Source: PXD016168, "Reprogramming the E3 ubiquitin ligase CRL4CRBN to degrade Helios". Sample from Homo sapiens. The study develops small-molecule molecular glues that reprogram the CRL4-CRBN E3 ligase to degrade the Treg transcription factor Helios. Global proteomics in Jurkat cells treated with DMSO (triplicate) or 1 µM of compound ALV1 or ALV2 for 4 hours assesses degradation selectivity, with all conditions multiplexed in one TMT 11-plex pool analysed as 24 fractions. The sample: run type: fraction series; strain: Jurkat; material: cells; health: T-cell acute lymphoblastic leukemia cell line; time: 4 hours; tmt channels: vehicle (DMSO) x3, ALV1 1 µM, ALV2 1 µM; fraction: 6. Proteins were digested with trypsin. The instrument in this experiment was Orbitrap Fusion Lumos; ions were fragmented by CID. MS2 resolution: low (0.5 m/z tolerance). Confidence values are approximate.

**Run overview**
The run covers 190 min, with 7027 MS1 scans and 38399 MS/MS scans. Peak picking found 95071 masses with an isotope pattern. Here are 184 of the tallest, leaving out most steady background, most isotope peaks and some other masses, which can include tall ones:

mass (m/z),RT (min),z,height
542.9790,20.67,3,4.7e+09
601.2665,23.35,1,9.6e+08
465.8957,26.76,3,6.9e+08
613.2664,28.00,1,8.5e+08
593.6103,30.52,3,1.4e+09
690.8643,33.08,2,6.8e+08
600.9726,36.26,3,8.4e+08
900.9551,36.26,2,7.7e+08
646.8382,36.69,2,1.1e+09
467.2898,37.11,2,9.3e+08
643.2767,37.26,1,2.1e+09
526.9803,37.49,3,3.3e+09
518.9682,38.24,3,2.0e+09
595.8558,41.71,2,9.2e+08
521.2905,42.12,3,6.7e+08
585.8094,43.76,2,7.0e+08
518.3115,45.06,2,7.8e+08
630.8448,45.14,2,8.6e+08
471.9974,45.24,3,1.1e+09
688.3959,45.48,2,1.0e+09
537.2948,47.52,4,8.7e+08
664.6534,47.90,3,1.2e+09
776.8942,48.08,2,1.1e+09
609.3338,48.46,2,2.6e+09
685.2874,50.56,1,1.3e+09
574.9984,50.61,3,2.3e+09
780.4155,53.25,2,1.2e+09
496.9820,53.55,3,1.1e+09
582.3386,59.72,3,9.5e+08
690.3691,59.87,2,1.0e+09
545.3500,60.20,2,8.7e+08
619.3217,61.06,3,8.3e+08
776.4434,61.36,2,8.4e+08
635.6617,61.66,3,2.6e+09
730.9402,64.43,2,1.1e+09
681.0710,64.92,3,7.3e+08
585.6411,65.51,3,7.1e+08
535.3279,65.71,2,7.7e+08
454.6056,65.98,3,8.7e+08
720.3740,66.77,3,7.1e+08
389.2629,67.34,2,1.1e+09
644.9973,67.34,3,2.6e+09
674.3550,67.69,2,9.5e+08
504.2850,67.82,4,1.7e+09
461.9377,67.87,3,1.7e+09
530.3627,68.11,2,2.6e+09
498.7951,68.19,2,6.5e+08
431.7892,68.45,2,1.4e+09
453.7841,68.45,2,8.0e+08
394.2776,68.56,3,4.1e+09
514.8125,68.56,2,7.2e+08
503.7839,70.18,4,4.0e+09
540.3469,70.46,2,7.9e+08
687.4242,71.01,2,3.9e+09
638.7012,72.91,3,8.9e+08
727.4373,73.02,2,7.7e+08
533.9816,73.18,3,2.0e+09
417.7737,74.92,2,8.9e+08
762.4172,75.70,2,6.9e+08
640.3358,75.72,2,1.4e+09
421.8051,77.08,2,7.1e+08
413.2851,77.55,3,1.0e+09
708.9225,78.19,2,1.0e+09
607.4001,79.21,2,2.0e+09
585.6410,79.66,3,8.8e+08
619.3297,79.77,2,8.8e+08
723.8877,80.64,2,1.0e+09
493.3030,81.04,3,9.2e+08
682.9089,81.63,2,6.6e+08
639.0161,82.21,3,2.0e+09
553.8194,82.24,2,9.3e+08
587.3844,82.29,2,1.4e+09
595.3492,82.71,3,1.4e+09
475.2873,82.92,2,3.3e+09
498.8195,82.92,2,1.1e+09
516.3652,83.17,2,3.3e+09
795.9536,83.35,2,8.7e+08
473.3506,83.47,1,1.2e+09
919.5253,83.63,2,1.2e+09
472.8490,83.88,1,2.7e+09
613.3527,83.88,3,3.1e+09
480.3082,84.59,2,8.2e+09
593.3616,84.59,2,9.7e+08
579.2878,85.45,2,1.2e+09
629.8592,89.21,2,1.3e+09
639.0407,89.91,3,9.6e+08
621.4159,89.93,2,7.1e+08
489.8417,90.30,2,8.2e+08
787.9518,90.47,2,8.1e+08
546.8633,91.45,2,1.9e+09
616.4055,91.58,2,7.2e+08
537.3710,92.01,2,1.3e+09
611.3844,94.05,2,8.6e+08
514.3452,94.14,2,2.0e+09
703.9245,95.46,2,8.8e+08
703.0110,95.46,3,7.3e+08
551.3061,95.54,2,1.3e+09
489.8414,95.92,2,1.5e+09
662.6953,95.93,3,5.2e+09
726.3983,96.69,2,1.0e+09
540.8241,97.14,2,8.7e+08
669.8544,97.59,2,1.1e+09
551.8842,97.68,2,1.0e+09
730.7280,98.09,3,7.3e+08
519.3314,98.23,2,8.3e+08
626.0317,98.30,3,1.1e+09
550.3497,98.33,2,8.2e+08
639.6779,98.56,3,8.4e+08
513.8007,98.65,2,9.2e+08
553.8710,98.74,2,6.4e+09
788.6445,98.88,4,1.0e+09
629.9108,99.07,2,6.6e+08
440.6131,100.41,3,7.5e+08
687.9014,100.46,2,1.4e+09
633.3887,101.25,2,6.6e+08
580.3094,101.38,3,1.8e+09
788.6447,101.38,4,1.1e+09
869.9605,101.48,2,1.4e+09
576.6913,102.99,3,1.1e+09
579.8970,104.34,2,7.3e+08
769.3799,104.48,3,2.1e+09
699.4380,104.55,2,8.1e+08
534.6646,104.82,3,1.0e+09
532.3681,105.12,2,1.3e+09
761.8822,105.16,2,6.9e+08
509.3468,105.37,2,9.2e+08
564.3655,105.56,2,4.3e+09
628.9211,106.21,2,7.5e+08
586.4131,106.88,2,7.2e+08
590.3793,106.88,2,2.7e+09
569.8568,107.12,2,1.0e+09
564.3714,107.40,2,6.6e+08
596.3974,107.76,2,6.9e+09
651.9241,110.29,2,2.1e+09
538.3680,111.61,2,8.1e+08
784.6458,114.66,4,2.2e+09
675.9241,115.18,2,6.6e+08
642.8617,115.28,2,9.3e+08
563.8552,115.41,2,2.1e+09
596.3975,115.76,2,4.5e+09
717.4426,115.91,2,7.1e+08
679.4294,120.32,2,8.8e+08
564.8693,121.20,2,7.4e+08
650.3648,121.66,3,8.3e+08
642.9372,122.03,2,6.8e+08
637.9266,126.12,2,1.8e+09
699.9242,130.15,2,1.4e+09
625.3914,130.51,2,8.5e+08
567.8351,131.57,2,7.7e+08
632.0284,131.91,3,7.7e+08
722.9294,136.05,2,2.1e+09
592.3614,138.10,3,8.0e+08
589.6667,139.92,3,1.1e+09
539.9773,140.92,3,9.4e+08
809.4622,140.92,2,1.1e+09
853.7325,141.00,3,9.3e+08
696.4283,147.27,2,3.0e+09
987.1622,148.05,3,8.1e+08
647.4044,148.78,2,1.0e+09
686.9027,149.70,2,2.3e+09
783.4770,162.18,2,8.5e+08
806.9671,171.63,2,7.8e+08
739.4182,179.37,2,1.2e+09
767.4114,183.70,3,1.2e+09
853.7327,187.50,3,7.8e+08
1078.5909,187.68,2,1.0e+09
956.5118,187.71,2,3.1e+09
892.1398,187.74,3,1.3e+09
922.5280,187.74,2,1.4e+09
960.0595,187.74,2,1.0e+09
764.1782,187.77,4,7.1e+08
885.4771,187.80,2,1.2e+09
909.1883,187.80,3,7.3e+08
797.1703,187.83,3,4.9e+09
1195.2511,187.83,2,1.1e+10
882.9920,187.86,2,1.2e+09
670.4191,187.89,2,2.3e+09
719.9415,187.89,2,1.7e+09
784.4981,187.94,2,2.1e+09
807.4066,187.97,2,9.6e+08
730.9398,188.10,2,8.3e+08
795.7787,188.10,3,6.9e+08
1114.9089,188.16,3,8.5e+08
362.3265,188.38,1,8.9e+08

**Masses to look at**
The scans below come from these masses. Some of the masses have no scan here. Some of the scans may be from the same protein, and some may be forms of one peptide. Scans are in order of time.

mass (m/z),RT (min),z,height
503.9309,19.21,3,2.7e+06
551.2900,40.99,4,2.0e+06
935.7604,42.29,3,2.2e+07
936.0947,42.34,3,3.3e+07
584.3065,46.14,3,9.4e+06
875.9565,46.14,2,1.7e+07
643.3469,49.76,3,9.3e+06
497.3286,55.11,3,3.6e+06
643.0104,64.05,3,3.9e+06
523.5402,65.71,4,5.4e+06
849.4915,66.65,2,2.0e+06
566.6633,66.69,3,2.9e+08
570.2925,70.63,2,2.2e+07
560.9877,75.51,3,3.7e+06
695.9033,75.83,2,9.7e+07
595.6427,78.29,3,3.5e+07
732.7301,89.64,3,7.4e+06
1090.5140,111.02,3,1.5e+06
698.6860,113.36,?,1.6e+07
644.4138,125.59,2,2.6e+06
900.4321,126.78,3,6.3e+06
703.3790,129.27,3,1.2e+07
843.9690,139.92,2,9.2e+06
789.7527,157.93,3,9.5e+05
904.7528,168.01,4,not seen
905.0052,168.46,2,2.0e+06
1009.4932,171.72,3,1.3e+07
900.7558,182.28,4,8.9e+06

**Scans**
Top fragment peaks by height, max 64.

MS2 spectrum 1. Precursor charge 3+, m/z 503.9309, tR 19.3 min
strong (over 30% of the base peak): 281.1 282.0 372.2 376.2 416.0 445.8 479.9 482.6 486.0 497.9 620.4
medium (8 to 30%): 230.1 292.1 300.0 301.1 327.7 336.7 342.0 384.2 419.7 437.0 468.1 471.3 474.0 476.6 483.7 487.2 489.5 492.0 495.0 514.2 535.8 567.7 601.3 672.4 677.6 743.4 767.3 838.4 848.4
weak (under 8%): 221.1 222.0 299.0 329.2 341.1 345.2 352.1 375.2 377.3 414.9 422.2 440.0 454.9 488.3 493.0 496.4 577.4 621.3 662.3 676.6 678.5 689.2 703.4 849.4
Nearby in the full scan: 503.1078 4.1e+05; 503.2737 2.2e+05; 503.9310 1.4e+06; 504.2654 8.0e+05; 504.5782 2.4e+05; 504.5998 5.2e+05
First choice: [TMT6plex]-FHSAAM[Oxidation]DEK[TMT6plex] (prob. 99%)
Matched peaks:
376.2 → y1
620.4 → y3
767.3 → y4
384.2 → y4²⁺
838.4 → y5
419.7 → y5²⁺
514.2 → b2
601.3 → b3
672.4 → b4
336.7 → b4²⁺
743.4 → b5
372.2 → b5²⁺
445.8 → b6²⁺
327.7 → b4-H2O²⁺
567.7 → b8²⁺ or y8²⁺
497.9 → precursor-H2O³⁺
621.3 → y3 iso1

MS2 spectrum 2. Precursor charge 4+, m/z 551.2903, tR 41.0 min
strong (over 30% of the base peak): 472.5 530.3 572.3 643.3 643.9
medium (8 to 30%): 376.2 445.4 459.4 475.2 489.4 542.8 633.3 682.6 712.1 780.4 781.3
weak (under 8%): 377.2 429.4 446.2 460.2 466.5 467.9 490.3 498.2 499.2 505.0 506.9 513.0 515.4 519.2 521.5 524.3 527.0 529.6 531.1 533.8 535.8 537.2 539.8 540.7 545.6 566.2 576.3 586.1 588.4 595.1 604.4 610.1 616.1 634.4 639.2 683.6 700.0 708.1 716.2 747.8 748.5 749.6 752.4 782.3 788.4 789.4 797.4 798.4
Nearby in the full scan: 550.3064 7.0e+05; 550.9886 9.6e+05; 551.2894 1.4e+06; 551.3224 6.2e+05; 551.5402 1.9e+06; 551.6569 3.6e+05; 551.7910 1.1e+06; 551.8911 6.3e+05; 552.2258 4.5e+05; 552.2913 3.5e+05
First choice: [TMT6plex]-MSQGFHPERDPSDLK[TMT6plex] (prob. 99%)
Matched peaks:
376.2 → y1
489.4 → y2
604.4 → y3
788.4 → y5
530.3 → y7²⁺
643.3 → y9²⁺
712.1 → y10²⁺
475.2 → y10³⁺
576.3 → b3
633.3 → b4
780.4 → b5
459.4 → b6²⁺
572.3 → b8²⁺
472.5 → b10³⁺
377.2 → y1 iso1
490.3 → y2 iso1
781.3 → b5 iso1

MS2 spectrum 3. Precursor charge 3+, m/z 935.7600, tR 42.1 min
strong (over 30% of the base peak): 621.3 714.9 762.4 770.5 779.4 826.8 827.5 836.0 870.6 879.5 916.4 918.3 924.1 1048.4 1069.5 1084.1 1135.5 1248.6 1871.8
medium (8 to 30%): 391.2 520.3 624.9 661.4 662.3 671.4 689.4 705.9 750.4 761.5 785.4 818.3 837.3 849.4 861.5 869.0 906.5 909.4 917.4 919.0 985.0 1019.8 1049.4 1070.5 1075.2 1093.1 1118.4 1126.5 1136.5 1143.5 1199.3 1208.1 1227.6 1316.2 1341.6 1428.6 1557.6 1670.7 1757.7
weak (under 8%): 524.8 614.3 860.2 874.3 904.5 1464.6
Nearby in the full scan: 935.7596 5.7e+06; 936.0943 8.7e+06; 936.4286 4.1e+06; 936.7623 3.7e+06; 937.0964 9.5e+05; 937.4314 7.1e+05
First choice: [TMT6plex]-GPNYTSGYGTNSELSNPSETESER (prob. 99%)
Matched peaks:
391.2 → y3
520.3 → y4
621.3 → y5
750.4 → y6
837.3 → y7
1048.4 → y9
524.8 → y9²⁺
1135.5 → y10
1248.6 → y11
624.9 → y11²⁺
689.4 → y12²⁺
1464.6 → y13
869.0 → y16²⁺
661.4 → b4
762.4 → b5
849.4 → b6
906.5 → b7
1069.5 → b8
1126.5 → b9
1227.6 → b10
614.3 → b10²⁺
1341.6 → b11
671.4 → b11²⁺
1428.6 → b12
714.9 → b12²⁺
1557.6 → b13
779.4 → b13²⁺
1670.7 → b14
836.0 → b14²⁺
1757.7 → b15
879.5 → b15²⁺
1871.8 → b16
985.0 → b17²⁺
1093.1 → b19²⁺
1143.5 → b20²⁺
1208.1 → b21²⁺
1316.2 → b23²⁺
916.4 → y8-H2O
1118.4 → y10-NH3
860.2 → y16-H2O²⁺
705.9 → b12-H2O²⁺
770.5 → b13-H2O²⁺
826.8 → b14-H2O²⁺
870.6 → b15-H2O²⁺
1084.1 → b19-H2O²⁺
1199.3 → b21-H2O²⁺
1049.4 → y9 iso1
1070.5 → b8 iso1
1136.5 → y10 iso1

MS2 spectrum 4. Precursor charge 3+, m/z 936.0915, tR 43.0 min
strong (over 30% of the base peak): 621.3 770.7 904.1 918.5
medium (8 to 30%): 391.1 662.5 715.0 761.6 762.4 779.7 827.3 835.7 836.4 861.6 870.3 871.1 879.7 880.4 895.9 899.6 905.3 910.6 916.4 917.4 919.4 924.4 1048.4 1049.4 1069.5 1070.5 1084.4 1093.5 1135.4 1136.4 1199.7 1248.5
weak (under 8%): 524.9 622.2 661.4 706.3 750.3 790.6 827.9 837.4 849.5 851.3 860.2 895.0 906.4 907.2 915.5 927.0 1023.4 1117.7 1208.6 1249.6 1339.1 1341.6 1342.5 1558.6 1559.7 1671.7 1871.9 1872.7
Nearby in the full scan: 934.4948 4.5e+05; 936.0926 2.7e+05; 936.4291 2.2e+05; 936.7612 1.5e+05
Relative to scan 3, the neutral mass is about 0.99 Da heavier. Shared peaks include that scan's b19²⁺, y3, y5, y6, y9, y9²⁺, y10 and y11.
First choice: [TMT6plex]-GPNYTSGYGTN[Deamidated]SELSNPSETESER (prob. 85%); else anything else (prob. 15%)
Matched peaks:
391.1 → y3
621.3 → y5
750.3 → y6
1048.4 → y9
524.9 → y9²⁺
1135.4 → y10
1248.5 → y11
790.6 → y14²⁺
661.4 → b4
762.4 → b5
849.5 → b6
1069.5 → b8
1342.5 → b11
1558.6 → b13
779.7 → b13²⁺
1671.7 → b14
836.4 → b14²⁺
879.7 → b15²⁺
1093.5 → b19²⁺
1208.6 → b21²⁺
916.4 → y8-H2O
706.3 → b12-H2O²⁺
770.7 → b13-H2O²⁺
827.3 → b14-H2O²⁺
871.1 → b15-H2O²⁺
1084.4 → b19-H2O²⁺
1199.7 → b21-H2O²⁺
622.2 → y5 iso1
1049.4 → y9 iso1
1070.5 → b8 iso1
1136.4 → y10 iso1
1249.6 → y11 iso1
1559.7 → b13 iso1

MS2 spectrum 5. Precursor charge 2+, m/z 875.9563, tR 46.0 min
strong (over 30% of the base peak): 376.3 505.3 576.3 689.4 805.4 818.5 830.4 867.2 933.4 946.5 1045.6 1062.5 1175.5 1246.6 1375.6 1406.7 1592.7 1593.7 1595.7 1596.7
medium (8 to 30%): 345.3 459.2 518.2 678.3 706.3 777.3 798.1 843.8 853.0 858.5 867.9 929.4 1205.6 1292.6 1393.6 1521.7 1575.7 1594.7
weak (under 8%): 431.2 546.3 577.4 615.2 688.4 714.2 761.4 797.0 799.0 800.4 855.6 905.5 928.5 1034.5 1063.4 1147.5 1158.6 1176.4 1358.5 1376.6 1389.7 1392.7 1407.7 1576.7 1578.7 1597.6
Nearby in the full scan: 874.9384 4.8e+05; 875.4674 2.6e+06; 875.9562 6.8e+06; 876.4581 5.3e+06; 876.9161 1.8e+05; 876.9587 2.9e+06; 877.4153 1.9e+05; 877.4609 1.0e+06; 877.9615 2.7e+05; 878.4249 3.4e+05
First choice: [TMT6plex]-DNSC[Carbamidomethyl]VQEIAEK[TMT6plex] (prob. 99%)
Matched peaks:
376.3 → y1
505.3 → y2
576.3 → y3
689.4 → y4
818.5 → y5
946.5 → y6
1045.6 → y7
1205.6 → y8
1292.6 → y9
1406.7 → y10
345.3 → b1
459.2 → b2
546.3 → b3
706.3 → b4
805.4 → b5
933.4 → b6
1062.5 → b7
1175.5 → b8
1246.6 → b9
1375.6 → b10
800.4 → y5-H2O
928.5 → y6-H2O
929.4 → y6-NH3
1389.7 → y10-NH3
1158.6 → b8-NH3
1358.5 → b10-NH3
431.2 → a2
518.2 → a3
678.3 → a4
777.3 → a5
1034.5 → a7
1147.5 → a8
867.2 → precursor-H2O²⁺
867.9 → precursor-NH3²⁺
577.4 → y3 iso1
1063.4 → b7 iso1
1176.4 → b8 iso1
1376.6 → b10 iso1
1407.7 → y10 iso1

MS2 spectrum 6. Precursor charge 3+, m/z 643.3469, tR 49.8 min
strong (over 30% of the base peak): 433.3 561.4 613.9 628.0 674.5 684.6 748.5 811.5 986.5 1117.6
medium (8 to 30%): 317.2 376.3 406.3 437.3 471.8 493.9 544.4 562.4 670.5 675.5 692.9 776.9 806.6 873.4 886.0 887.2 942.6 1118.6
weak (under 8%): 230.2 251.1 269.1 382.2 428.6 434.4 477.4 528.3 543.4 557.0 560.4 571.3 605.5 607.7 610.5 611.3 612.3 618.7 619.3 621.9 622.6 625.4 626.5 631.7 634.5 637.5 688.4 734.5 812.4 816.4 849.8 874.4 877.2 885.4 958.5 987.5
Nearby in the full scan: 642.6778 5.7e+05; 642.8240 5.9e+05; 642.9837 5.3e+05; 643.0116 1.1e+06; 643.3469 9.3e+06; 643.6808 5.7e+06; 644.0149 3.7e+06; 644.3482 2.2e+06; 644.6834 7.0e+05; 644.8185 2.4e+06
First choice: [TMT6plex]-SPNC[Carbamidomethyl]QGLMHLQGK[TMT6plex] (prob. 99%)
Matched peaks:
376.3 → y1
433.3 → y2
561.4 → y3
674.5 → y4
811.5 → y5
406.3 → y5²⁺
942.6 → y6
471.8 → y6²⁺
557.0 → y8²⁺
806.6 → y12²⁺
317.2 → b1
688.4 → b4
816.4 → b5
873.4 → b6
437.3 → b6²⁺
986.5 → b7
493.9 → b7²⁺
1117.6 → b8
628.0 → b9²⁺
684.6 → b10²⁺
748.5 → b11²⁺
776.9 → b12²⁺
543.4 → y3-H2O
544.4 → y3-NH3
434.4 → y2 iso1
562.4 → y3 iso1
675.5 → y4 iso1
812.4 → y5 iso1
874.4 → b6 iso1
987.5 → b7 iso1
1118.6 → b8 iso1

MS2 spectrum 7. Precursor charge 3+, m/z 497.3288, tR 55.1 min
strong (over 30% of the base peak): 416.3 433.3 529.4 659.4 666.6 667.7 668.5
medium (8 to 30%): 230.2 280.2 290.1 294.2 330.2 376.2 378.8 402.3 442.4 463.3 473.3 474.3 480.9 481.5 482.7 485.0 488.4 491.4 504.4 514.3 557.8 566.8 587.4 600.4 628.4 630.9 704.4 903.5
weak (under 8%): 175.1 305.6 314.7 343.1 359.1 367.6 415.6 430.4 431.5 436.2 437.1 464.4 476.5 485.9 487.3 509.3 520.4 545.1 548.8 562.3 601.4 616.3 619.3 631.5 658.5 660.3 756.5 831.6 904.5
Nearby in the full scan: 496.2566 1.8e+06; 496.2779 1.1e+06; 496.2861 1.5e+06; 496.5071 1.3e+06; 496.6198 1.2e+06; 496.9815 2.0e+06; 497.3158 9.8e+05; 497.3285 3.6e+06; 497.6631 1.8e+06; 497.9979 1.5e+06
First choice: [TMT6plex]-K[TMT6plex]PFPVSK[TMT6plex] (prob. 98%)
Matched peaks:
376.2 → y1
463.3 → y2
562.3 → y3
659.4 → y4
330.2 → y4²⁺
903.5 → y6
587.4 → b1
294.2 → b1²⁺
831.6 → b3
416.3 → b3²⁺
514.3 → b5²⁺
557.8 → b6²⁺
491.4 → precursor-H2O³⁺
464.4 → y2 iso1
660.3 → y4 iso1
904.5 → y6 iso1

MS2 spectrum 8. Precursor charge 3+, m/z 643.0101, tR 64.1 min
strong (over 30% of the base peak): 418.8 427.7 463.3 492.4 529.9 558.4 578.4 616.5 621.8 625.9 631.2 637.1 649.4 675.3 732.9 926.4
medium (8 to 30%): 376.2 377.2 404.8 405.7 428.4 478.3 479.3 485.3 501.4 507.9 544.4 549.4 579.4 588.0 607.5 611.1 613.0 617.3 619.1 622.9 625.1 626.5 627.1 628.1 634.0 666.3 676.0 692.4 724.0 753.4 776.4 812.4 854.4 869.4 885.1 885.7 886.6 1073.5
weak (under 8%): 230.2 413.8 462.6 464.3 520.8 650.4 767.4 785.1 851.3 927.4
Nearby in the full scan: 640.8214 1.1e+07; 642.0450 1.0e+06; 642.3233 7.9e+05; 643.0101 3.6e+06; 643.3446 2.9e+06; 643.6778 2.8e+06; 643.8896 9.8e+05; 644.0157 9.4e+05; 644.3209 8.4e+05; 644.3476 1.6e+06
First choice: [TMT6plex]-GVVMHTFGGYAN[Deamidated]SK[TMT6plex] (prob. 99%)
Matched peaks:
376.2 → y1
463.3 → y2
578.4 → y3
649.4 → y4
812.4 → y5
869.4 → y6
926.4 → y7
1073.5 → y8
588.0 → y9²⁺
485.3 → b3
616.5 → b4
753.4 → b5
854.4 → b6
427.7 → b6²⁺
501.4 → b7²⁺
529.9 → b8²⁺
558.4 → b9²⁺
675.3 → b11²⁺
732.9 → b12²⁺
776.4 → b13²⁺
851.3 → y6-H2O
492.4 → b7-H2O²⁺
520.8 → b8-H2O²⁺
549.4 → b9-H2O²⁺
666.3 → b11-H2O²⁺
724.0 → b12-H2O²⁺
767.4 → b13-H2O²⁺
637.1 → precursor-H2O³⁺
464.3 → y2 iso1
579.4 → y3 iso1
617.3 → b4 iso1
650.4 → y4 iso1
927.4 → y7 iso1

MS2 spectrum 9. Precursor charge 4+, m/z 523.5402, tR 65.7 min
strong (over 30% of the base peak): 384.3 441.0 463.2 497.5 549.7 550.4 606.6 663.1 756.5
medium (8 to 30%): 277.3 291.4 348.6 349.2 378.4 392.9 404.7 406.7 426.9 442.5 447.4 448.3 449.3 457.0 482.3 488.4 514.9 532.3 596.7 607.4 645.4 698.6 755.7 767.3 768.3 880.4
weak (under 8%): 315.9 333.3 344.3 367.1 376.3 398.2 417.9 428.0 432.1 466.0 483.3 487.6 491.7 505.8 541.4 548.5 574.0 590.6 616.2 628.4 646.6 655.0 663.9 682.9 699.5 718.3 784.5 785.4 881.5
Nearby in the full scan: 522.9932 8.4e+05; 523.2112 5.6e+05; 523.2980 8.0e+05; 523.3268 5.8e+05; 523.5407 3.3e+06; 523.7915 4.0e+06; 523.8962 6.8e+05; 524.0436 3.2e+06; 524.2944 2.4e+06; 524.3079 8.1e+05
First choice: [TMT6plex]-HDVDALLWQPHSSK[TMT6plex] (prob. 99%)
Matched peaks:
376.3 → y1
463.2 → y2
550.4 → y3
784.5 → y5
392.9 → y5²⁺
549.7 → y7²⁺
606.6 → y8²⁺
404.7 → y8³⁺
663.1 → y9²⁺
442.5 → y9³⁺
698.6 → y10²⁺
755.7 → y11²⁺
482.3 → b2
291.4 → b3²⁺
348.6 → b4²⁺
767.3 → b5
384.3 → b5²⁺
880.4 → b6
441.0 → b6²⁺
497.5 → b7²⁺
514.9 → b11³⁺
532.3 → y3-H2O
488.4 → b7-H2O²⁺
645.4 → b9-H2O²⁺
768.3 → b5 iso1
785.4 → y5 iso1

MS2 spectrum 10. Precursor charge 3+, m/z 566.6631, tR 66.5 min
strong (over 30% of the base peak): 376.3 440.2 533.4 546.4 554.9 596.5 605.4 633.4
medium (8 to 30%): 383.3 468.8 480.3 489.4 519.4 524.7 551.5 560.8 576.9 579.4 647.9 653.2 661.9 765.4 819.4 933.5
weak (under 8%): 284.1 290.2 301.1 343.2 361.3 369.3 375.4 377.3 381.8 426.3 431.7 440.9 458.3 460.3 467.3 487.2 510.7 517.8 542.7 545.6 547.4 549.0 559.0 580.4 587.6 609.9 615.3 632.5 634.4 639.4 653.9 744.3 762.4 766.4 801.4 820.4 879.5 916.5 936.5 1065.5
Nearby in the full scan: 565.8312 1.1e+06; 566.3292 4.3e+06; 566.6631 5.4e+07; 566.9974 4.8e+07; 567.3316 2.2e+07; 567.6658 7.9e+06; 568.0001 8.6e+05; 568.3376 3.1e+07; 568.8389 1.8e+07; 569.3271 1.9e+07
First choice: [TMT6plex]-IHVWNGESGIK[TMT6plex] (prob. 99%)
Matched peaks:
376.3 → y1
489.4 → y2
546.4 → y3
633.4 → y4
762.4 → y5
819.4 → y6
933.5 → y7
467.3 → y7²⁺
343.2 → b1
480.3 → b2
579.4 → b3
765.4 → b4
383.3 → b4²⁺
879.5 → b5
440.2 → b5²⁺
468.8 → b6²⁺
533.4 → b7²⁺
576.9 → b8²⁺
605.4 → b9²⁺
661.9 → b10²⁺
615.3 → y4-H2O
801.4 → y6-H2O
458.3 → y7-H2O²⁺
596.5 → b9-H2O²⁺
524.7 → b7-H2O²⁺ or b7-NH3²⁺
551.5 → y8-H2O²⁺ or a3
653.2 → b10-H2O²⁺ or b10-NH3²⁺
377.3 → y1 iso1
547.4 → y3 iso1
580.4 → b3 iso1
634.4 → y4 iso1
766.4 → b4 iso1
820.4 → y6 iso1

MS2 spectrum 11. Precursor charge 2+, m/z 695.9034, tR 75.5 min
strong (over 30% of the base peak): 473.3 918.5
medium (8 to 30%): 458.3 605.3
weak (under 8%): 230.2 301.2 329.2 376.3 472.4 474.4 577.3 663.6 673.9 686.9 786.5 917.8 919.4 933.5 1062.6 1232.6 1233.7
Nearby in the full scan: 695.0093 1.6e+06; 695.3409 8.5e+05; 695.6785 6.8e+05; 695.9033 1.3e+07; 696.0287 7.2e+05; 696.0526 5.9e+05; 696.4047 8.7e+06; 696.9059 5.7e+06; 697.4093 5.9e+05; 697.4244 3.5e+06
First choice: [TMT6plex]-VEFPTDPK[TMT6plex] (prob. 99%)
Matched peaks:
376.3 → y1
473.3 → y2
786.5 → y5
933.5 → y6
1062.6 → y7
329.2 → b1
458.3 → b2
605.3 → b3
918.5 → b6
301.2 → a1
577.3 → a3
686.9 → precursor-H2O²⁺
474.4 → y2 iso1
919.4 → b6 iso1

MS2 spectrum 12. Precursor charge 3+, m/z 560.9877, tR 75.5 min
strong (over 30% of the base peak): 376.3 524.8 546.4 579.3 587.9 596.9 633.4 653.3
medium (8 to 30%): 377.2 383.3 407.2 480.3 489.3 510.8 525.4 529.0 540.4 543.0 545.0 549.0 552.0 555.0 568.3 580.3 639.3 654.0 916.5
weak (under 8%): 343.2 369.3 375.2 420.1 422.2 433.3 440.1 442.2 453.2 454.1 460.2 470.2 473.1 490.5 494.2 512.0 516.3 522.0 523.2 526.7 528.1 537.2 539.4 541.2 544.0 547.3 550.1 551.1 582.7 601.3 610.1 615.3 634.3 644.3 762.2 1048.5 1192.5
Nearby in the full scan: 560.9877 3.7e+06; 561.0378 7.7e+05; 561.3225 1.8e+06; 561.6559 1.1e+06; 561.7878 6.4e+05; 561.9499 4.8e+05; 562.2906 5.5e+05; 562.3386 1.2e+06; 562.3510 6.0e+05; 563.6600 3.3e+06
Against scan 10, this peptide measures about 17.03 Da lighter. The peaks in common include that scan's b1, b2, b3, b4²⁺, y1, y2, y3 and y4. Moved by the same mass, divided by the ion's charge: that scan's b6²⁺ to 460.2, b7²⁺ to 524.8, b8²⁺ to 568.3, b9²⁺ to 596.9, b10²⁺ to 653.3.
First choice: [TMT6plex]-IHVWN[Ammonia-loss]GESGIK[TMT6plex] (prob. 65%); else anything else (prob. 35%)
Matched peaks:
376.3 → y1
489.3 → y2
546.4 → y3
633.4 → y4
916.5 → y7
552.0 → y8²⁺
601.3 → y9²⁺
343.2 → b1
480.3 → b2
579.3 → b3
383.3 → b4²⁺
460.2 → b6²⁺
1048.5 → b7
524.8 → b7²⁺
568.3 → b8²⁺
1192.5 → b9
596.9 → b9²⁺
653.3 → b10²⁺
543.0 → y8-H2O²⁺
587.9 → b9-H2O²⁺
555.0 → precursor-H2O³⁺
377.2 → y1 iso1
547.3 → y3 iso1
580.3 → b3 iso1
634.3 → y4 iso1

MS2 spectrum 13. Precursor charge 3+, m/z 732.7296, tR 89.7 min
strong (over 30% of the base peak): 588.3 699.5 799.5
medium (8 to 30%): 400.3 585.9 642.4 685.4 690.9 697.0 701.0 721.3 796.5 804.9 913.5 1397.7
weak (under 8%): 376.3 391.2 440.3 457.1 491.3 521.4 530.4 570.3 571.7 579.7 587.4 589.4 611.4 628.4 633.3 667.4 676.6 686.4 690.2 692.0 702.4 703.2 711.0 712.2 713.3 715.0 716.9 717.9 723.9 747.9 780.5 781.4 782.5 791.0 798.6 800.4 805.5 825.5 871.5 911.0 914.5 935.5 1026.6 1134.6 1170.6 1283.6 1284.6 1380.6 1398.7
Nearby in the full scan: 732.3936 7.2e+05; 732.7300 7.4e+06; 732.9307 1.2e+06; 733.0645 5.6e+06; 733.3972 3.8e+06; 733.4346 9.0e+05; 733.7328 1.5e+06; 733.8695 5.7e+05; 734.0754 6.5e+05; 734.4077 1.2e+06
First choice: [TMT6plex]-LMHLTSEELNPNPDK[TMT6plex] (prob. 99%)
Matched peaks:
376.3 → y1
491.3 → y2
588.3 → y3
702.4 → y4
799.5 → y5
400.3 → y5²⁺
913.5 → y6
1026.6 → y7
611.4 → b3
825.5 → b5
1170.6 → b8
585.9 → b8²⁺
1283.6 → b9
642.4 → b9²⁺
1397.7 → b10
699.5 → b10²⁺
747.9 → b11²⁺
804.9 → b12²⁺
911.0 → b14²⁺
685.4 → y4-NH3
781.4 → y5-H2O
589.4 → y3 iso1
686.4 → y4-NH3 iso1
800.4 → y5 iso1
914.5 → y6 iso1
1398.7 → b10 iso1

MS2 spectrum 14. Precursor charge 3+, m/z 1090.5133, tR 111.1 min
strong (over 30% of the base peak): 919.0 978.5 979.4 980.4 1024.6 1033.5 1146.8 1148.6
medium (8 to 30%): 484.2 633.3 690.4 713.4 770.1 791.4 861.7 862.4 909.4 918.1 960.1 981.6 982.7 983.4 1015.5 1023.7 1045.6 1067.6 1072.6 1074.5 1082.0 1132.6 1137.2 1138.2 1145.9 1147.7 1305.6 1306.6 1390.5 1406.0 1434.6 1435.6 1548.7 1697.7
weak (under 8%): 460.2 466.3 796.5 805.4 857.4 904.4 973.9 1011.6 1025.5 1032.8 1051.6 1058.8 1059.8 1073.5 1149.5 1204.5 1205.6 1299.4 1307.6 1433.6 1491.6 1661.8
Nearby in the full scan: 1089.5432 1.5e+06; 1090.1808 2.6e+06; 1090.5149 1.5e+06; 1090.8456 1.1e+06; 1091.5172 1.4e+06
First choice: [TMT6plex]-DDGMNFTQC[Carbamidomethyl]HTANIQTLIPTSSETNSR selected as M+2 (prob. 60%); else [TMT6plex]-DDGMNFTQC[Carbamidomethyl]HTAN[Deamidated]IQTLIPTSSETNSR selected as M+1 (prob. 20%); else [TMT6plex]-DDGMNFTQC[Carbamidomethyl]HTANIQ[Deamidated]TLIPTSSETNSR selected as M+1 (prob. 5%); else anything else (prob. 15%)
Matched peaks, assuming the first:
978.5 → y9
1204.5 → y11
1305.6 → y12
1433.6 → y13
909.4 → b6
861.7 → b13²⁺
1032.8 → b16²⁺
1145.9 → b18²⁺
1074.5 → y10-NH3
857.4 → y16-H2O²⁺
1023.7 → b16-H2O²⁺
918.1 → b14²⁺ or y24³⁺
1205.6 → y11 iso1
1306.6 → y12 iso1

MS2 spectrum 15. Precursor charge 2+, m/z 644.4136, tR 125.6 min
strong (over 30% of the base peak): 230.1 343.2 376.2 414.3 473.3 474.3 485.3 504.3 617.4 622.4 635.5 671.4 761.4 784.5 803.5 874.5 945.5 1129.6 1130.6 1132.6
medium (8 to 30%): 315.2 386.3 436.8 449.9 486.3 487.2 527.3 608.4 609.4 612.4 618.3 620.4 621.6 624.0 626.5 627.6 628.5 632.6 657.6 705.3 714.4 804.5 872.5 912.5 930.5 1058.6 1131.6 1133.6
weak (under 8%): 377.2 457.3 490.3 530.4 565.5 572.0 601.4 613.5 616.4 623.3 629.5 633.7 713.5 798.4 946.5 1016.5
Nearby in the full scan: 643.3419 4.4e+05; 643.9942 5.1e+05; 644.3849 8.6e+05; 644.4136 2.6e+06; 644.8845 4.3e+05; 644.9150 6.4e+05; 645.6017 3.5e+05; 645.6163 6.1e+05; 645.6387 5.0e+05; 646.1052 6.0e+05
First choice: [TMT6plex]-LAAWIQK[TMT6plex] (prob. 99%)
Matched peaks:
376.2 → y1
504.3 → y2
617.4 → y3
803.5 → y4
874.5 → y5
945.5 → y6
473.3 → y6²⁺
343.2 → b1
414.3 → b2
485.3 → b3
671.4 → b4
784.5 → b5
912.5 → b6
487.2 → y2-NH3
315.2 → a1
386.3 → a2
457.3 → a3
635.5 → precursor-H2O²⁺
377.2 → y1 iso1
618.3 → y3 iso1
804.5 → y4 iso1
946.5 → y6 iso1

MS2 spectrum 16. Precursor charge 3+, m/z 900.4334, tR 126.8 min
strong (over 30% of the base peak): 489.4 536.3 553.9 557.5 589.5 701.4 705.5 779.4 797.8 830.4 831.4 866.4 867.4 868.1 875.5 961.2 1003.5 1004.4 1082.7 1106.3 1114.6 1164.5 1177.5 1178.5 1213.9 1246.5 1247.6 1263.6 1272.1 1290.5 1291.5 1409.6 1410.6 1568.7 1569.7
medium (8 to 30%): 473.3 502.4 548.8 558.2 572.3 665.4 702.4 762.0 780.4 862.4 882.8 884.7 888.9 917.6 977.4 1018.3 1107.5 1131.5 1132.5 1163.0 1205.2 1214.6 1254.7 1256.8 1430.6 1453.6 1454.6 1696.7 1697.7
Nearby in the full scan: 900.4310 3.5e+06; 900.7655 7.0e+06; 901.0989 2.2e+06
First choice: [TMT6plex]-QDVEEFEALYDQHSNEYVVR (prob. 99%)
Matched peaks:
536.3 → y4
665.4 → y5
779.4 → y6
866.4 → y7
1003.5 → y8
1131.5 → y9
1246.5 → y10
1409.6 → y11
705.5 → y11²⁺
762.0 → y12²⁺
797.8 → y13²⁺
862.4 → y14²⁺
473.3 → b2
572.3 → b3
701.4 → b4
830.4 → b5
977.4 → b6
1106.3 → b7
1177.5 → b8
1290.5 → b9
1453.6 → b10
1568.7 → b11
1696.7 → b12
917.6 → b13²⁺
961.2 → b14²⁺
1018.3 → b15²⁺
1082.7 → b16²⁺
1164.5 → b17²⁺
1213.9 → b18²⁺
502.4 → y8²⁺ or y12-H2O³⁺
1163.0 → y19-NH3²⁺ or y19-H2O²⁺
702.4 → b4 iso1
831.4 → b5 iso1
1004.4 → y8 iso1
1107.5 → b7 iso1
1178.5 → b8 iso1
1247.6 → y10 iso1
1410.6 → y11 iso1
1454.6 → b10 iso1
1569.7 → b11 iso1
1697.7 → b12 iso1

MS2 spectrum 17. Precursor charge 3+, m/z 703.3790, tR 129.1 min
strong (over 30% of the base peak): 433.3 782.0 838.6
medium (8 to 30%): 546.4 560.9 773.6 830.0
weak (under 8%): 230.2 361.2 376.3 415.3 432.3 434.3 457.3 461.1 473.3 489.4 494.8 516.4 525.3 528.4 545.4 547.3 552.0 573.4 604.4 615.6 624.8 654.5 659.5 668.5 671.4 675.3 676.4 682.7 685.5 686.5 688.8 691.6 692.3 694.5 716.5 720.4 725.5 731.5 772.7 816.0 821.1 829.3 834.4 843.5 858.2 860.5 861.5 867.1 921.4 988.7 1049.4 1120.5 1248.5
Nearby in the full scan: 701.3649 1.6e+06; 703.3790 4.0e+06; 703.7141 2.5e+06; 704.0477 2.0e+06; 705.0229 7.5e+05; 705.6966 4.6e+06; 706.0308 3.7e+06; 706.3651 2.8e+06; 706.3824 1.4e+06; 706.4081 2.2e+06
First choice: [TMT6plex]-MPDFNSQAQSNLLGK[TMT6plex] (prob. 99%)
Matched peaks:
376.3 → y1
433.3 → y2
546.4 → y3
659.5 → y4
773.6 → y5
860.5 → y6
361.2 → b1
834.4 → b5
1049.4 → b7
525.3 → b7²⁺
1120.5 → b8
560.9 → b8²⁺
1248.5 → b9
624.8 → b9²⁺
668.5 → b10²⁺
725.5 → b11²⁺
782.0 → b12²⁺
838.6 → b13²⁺
867.1 → b14²⁺
516.4 → b7-H2O²⁺
716.5 → b11-H2O²⁺
434.3 → y2 iso1
547.3 → y3 iso1
861.5 → y6 iso1

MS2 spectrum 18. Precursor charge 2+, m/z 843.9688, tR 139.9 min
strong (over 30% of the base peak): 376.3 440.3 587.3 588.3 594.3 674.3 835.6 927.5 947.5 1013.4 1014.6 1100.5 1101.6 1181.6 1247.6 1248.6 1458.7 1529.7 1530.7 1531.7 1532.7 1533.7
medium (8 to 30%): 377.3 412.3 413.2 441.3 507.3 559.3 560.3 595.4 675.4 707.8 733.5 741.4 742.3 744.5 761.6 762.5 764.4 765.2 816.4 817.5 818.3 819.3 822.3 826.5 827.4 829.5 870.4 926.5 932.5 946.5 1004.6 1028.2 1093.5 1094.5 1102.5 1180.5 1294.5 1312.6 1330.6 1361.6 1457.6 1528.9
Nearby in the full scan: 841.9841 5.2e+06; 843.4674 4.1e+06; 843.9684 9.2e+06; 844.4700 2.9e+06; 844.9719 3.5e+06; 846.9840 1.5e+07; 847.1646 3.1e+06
First choice: [TMT6plex]-PLFSSGQFSMK[TMT6plex] (prob. 99%)
Matched peaks:
376.3 → y1
507.3 → y2
594.3 → y3
741.4 → y4
926.5 → y6
1013.4 → y7
1100.5 → y8
1247.6 → y9
440.3 → b2
587.3 → b3
674.3 → b4
946.5 → b7
1093.5 → b8
1180.5 → b9
412.3 → a2
559.3 → a3
377.3 → y1 iso1
441.3 → b2 iso1

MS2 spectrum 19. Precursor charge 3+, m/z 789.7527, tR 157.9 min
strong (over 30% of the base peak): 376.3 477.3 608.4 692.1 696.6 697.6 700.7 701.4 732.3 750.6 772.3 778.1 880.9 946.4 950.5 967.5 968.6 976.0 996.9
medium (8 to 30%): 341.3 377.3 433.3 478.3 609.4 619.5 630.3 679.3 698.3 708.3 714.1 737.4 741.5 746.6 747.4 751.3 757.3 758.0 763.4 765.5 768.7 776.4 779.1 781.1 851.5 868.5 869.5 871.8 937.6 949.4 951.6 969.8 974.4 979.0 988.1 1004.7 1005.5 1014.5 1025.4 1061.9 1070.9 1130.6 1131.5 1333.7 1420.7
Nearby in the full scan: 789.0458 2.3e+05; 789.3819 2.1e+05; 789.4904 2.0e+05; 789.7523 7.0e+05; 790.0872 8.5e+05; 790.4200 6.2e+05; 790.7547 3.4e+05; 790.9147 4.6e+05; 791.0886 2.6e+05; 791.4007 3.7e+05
First choice: NLLANQTLVYSQDLGEMTK[TMT6plex] (prob. 99%)
Matched peaks:
376.3 → y1
477.3 → y2
608.4 → y3
737.4 → y4
619.5 → y9²⁺
700.7 → y10²⁺
750.6 → y11²⁺
1014.5 → y16²⁺
1070.9 → y17²⁺
341.3 → b3
868.5 → b8
967.5 → b9
1130.6 → b10
880.9 → b16²⁺
946.4 → b17²⁺
996.9 → b18²⁺
776.4 → y5-H2O
741.5 → y11-H2O²⁺
851.5 → b8-NH3
377.3 → y1 iso1
478.3 → y2 iso1
869.5 → b8 iso1
968.6 → b9 iso1

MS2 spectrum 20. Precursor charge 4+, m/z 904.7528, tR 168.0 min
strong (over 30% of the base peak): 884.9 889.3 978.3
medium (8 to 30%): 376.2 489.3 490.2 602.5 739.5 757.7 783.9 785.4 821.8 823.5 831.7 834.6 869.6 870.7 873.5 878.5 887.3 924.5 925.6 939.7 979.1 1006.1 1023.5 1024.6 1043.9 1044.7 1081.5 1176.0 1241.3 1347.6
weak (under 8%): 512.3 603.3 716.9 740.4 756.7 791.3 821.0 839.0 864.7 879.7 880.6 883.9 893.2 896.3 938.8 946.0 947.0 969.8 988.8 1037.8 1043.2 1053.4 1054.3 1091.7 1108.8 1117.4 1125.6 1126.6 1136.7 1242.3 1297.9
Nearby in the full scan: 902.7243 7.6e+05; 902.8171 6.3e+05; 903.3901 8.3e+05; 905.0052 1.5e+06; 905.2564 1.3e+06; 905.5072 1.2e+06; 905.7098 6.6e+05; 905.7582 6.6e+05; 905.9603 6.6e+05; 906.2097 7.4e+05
First choice: [TMT6plex]-M[Oxidation]ITEGGVSINHQQVTNPESVLIVGQHILK[TMT6plex] (prob. 99%)
Matched peaks:
376.2 → y1
489.3 → y2
602.5 → y3
739.5 → y4
924.5 → y6
1023.5 → y7
512.3 → y7²⁺
1136.7 → y8
831.7 → y13²⁺
988.8 → y16²⁺
821.0 → b13²⁺
870.7 → b14²⁺
978.3 → b16²⁺
1125.6 → b19-H2O²⁺
603.3 → y3 iso1
740.4 → y4 iso1
925.6 → y6 iso1
1024.6 → y7 iso1

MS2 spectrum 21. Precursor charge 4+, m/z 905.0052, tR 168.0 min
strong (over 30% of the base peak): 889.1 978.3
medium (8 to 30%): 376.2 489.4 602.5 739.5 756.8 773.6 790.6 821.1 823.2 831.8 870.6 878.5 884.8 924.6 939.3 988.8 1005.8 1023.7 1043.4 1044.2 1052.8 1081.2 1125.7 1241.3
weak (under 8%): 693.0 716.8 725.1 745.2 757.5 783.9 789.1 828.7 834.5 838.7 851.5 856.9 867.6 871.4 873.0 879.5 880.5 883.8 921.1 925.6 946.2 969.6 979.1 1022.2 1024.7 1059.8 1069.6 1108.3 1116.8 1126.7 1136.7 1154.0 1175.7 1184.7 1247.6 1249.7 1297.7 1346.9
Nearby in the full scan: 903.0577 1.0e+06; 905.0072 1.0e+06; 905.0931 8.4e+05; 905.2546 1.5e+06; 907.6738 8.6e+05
First choice: [TMT6plex]-M[Oxidation]ITEGGVSINHQQVTNPESVLIVGQHILK[TMT6plex] selected as M+1 (prob. 95%); else [TMT6plex]-M[Oxidation]ITEGGVSINHQQVTN[Deamidated]PESVLIVGQHILK[TMT6plex] (prob. 5%)
Matched peaks, assuming the first:
376.2 → y1
489.4 → y2
602.5 → y3
739.5 → y4
867.6 → y5
924.6 → y6
1023.7 → y7
1136.7 → y8
831.8 → y13²⁺
939.3 → y15²⁺
988.8 → y16²⁺
1052.8 → y17²⁺
1116.8 → y18²⁺
790.6 → y19³⁺
834.5 → b6
1247.6 → b10
693.0 → b11²⁺
821.1 → b13²⁺
870.6 → b14²⁺
921.1 → b15²⁺
978.3 → b16²⁺
1346.9 → b23²⁺
1125.7 → b19-H2O²⁺
1005.8 → b26³⁺ or y7-H2O
925.6 → y6 iso1
1024.7 → y7 iso1

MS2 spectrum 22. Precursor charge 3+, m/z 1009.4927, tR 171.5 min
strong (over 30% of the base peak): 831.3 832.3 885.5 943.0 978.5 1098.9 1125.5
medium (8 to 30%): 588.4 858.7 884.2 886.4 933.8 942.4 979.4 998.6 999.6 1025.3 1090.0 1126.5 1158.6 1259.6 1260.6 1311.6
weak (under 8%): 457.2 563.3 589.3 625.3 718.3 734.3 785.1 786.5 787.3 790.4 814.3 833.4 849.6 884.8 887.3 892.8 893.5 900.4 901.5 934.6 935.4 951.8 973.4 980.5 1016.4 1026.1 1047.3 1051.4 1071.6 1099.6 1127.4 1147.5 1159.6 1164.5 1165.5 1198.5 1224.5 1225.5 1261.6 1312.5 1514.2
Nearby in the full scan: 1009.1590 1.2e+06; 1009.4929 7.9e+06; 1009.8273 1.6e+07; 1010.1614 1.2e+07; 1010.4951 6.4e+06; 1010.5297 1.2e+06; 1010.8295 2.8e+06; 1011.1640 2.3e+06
First choice: [TMT6plex]-SLGTPTVIC[Carbamidomethyl]TPTEESVFFPGNGESDR (prob. 99%)
Matched peaks:
734.3 → y7
831.3 → y8
978.5 → y9
1125.5 → y10
1224.5 → y11
1311.6 → y12
1071.6 → y19²⁺
588.4 → b4
786.5 → b6
885.5 → b7
998.6 → b8
1158.6 → b9
1259.6 → b10
858.7 → b14²⁺
1025.3 → b17²⁺
1098.9 → b18²⁺
814.3 → y8-NH3
942.4 → b16-H2O²⁺
1090.0 → b18-H2O²⁺ or b18-NH3²⁺
589.3 → b4 iso1
832.3 → y8 iso1
886.4 → b7 iso1
979.4 → y9 iso1
999.6 → b8 iso1
1126.5 → y10 iso1
1159.6 → b9 iso1
1225.5 → y11 iso1
1260.6 → b10 iso1
1312.5 → y12 iso1

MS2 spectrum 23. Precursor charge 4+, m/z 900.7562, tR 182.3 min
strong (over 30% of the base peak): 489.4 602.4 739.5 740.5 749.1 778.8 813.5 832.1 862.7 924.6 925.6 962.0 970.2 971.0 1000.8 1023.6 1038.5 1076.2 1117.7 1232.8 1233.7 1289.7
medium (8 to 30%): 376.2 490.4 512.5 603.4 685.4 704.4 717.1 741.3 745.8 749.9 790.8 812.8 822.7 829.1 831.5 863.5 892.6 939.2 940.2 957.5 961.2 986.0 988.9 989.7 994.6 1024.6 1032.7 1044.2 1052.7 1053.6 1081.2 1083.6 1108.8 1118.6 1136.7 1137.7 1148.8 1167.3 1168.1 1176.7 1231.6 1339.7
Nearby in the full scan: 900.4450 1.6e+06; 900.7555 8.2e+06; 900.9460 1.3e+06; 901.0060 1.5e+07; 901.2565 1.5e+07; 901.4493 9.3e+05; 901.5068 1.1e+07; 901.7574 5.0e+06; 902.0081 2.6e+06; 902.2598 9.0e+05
Against scan 20, the neutral mass is about 15.99 Da lighter. Recurring here: that scan's y3, y4, y6, y7, y7²⁺, y8, y13²⁺ and y16²⁺. Shifted by that mass, divided by the ion's charge: scan 20's b14²⁺ to 862.7, b16²⁺ to 970.2.
First choice: [TMT6plex]-MITEGGVSINHQQVTNPESVLIVGQHILK[TMT6plex] (prob. 99%)
Matched peaks:
376.2 → y1
489.4 → y2
602.4 → y3
739.5 → y4
924.6 → y6
1023.6 → y7
512.5 → y7²⁺
1136.7 → y8
831.5 → y13²⁺
939.2 → y15²⁺
988.9 → y16²⁺
1052.7 → y17²⁺
790.8 → y19³⁺
704.4 → b4
1231.6 → b10
749.1 → b12²⁺
862.7 → b14²⁺
970.2 → b16²⁺
1232.8 → b21²⁺
1167.3 → b20-H2O²⁺
1117.7 → b9 or b19-H2O²⁺
490.4 → y2 iso1
603.4 → y3 iso1
925.6 → y6 iso1
1024.6 → y7 iso1

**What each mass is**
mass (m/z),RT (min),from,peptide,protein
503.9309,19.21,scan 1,[TMT6plex]-FHSAAM[Oxidation]DEK[TMT6plex],KNL1
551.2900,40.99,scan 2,[TMT6plex]-MSQGFHPERDPSDLK[TMT6plex],EIF4G3
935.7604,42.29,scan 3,[TMT6plex]-GPNYTSGYGTNSELSNPSETESER,FXR1
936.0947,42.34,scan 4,[TMT6plex]-GPNYTSGYGTN[Deamidated]SELSNPSETESER,FXR1
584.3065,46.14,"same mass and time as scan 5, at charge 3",[TMT6plex]-DNSC[Carbamidomethyl]VQEIAEK[TMT6plex],KNL1
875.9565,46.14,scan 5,[TMT6plex]-DNSC[Carbamidomethyl]VQEIAEK[TMT6plex],KNL1
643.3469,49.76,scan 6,[TMT6plex]-SPNC[Carbamidomethyl]QGLMHLQGK[TMT6plex],WDR82
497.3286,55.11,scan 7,[TMT6plex]-K[TMT6plex]PFPVSK[TMT6plex],TAF1B
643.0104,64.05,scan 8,[TMT6plex]-GVVMHTFGGYAN[Deamidated]SK[TMT6plex],WDR82
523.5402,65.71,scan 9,[TMT6plex]-HDVDALLWQPHSSK[TMT6plex],NUDCD1
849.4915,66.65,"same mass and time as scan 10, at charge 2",[TMT6plex]-IHVWNGESGIK[TMT6plex],WDR82
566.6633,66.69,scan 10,[TMT6plex]-IHVWNGESGIK[TMT6plex],WDR82
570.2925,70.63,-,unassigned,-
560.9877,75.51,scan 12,[TMT6plex]-IHVWN[Ammonia-loss]GESGIK[TMT6plex] (uncertain),"WDR82, if the peptide is right"
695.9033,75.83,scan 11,[TMT6plex]-VEFPTDPK[TMT6plex],CRYBG1
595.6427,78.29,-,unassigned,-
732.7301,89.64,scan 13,[TMT6plex]-LMHLTSEELNPNPDK[TMT6plex],NUDCD1
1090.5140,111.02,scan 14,[TMT6plex]-DDGMNFTQC[Carbamidomethyl]HTANIQTLIPTSSETNSR selected as M+2 (uncertain),KNL1
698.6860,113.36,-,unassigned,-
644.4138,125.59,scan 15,[TMT6plex]-LAAWIQK[TMT6plex],TTC3
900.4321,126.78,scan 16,[TMT6plex]-QDVEEFEALYDQHSNEYVVR,TTC3
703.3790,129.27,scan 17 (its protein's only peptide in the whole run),[TMT6plex]-MPDFNSQAQSNLLGK[TMT6plex],MNX1 (rests on one peptide)
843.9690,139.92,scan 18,[TMT6plex]-PLFSSGQFSMK[TMT6plex],KNL1
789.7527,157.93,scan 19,NLLANQTLVYSQDLGEMTK[TMT6plex],KNL1
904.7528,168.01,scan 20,[TMT6plex]-M[Oxidation]ITEGGVSINHQQVTNPESVLIVGQHILK[TMT6plex],YARS2
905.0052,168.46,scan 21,[TMT6plex]-M[Oxidation]ITEGGVSINHQQVTNPESVLIVGQHILK[TMT6plex] selected as M+1,YARS2
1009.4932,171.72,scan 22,[TMT6plex]-SLGTPTVIC[Carbamidomethyl]TPTEESVFFPGNGESDR,KNL1
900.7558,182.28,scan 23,[TMT6plex]-MITEGGVSINHQQVTNPESVLIVGQHILK[TMT6plex],YARS2

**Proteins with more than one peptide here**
- Scans 1, 5, 14, 18, 19 and 22: 6 peptides of Outer kinetochore KNL1 complex subunit KNL1 (KNL1, Q8NG31). These scans cover residues 304-330, 727-737, 1008-1033, 1230-1240, 1273-1281 and 1423-1441 of its 2342 residues.
- Scans 6, 8 and 10: 3 peptides of WD repeat-containing protein 82 (WDR82, Q6UXN9). These scans cover residues 138-150, 226-239 and 263-273 of its 313 residues. Scan 12 may belong here too.
- Scans 9 and 13: 2 peptides of NudC domain-containing protein 1 (NUDCD1, Q96RS6). These scans cover residues 383-397 and 459-472 of its 583 residues.
- Scans 15 and 16: 2 peptides of E3 ubiquitin-protein ligase TTC3 (TTC3, P53804). These scans cover residues 903-909 and 1075-1094 of its 2025 residues.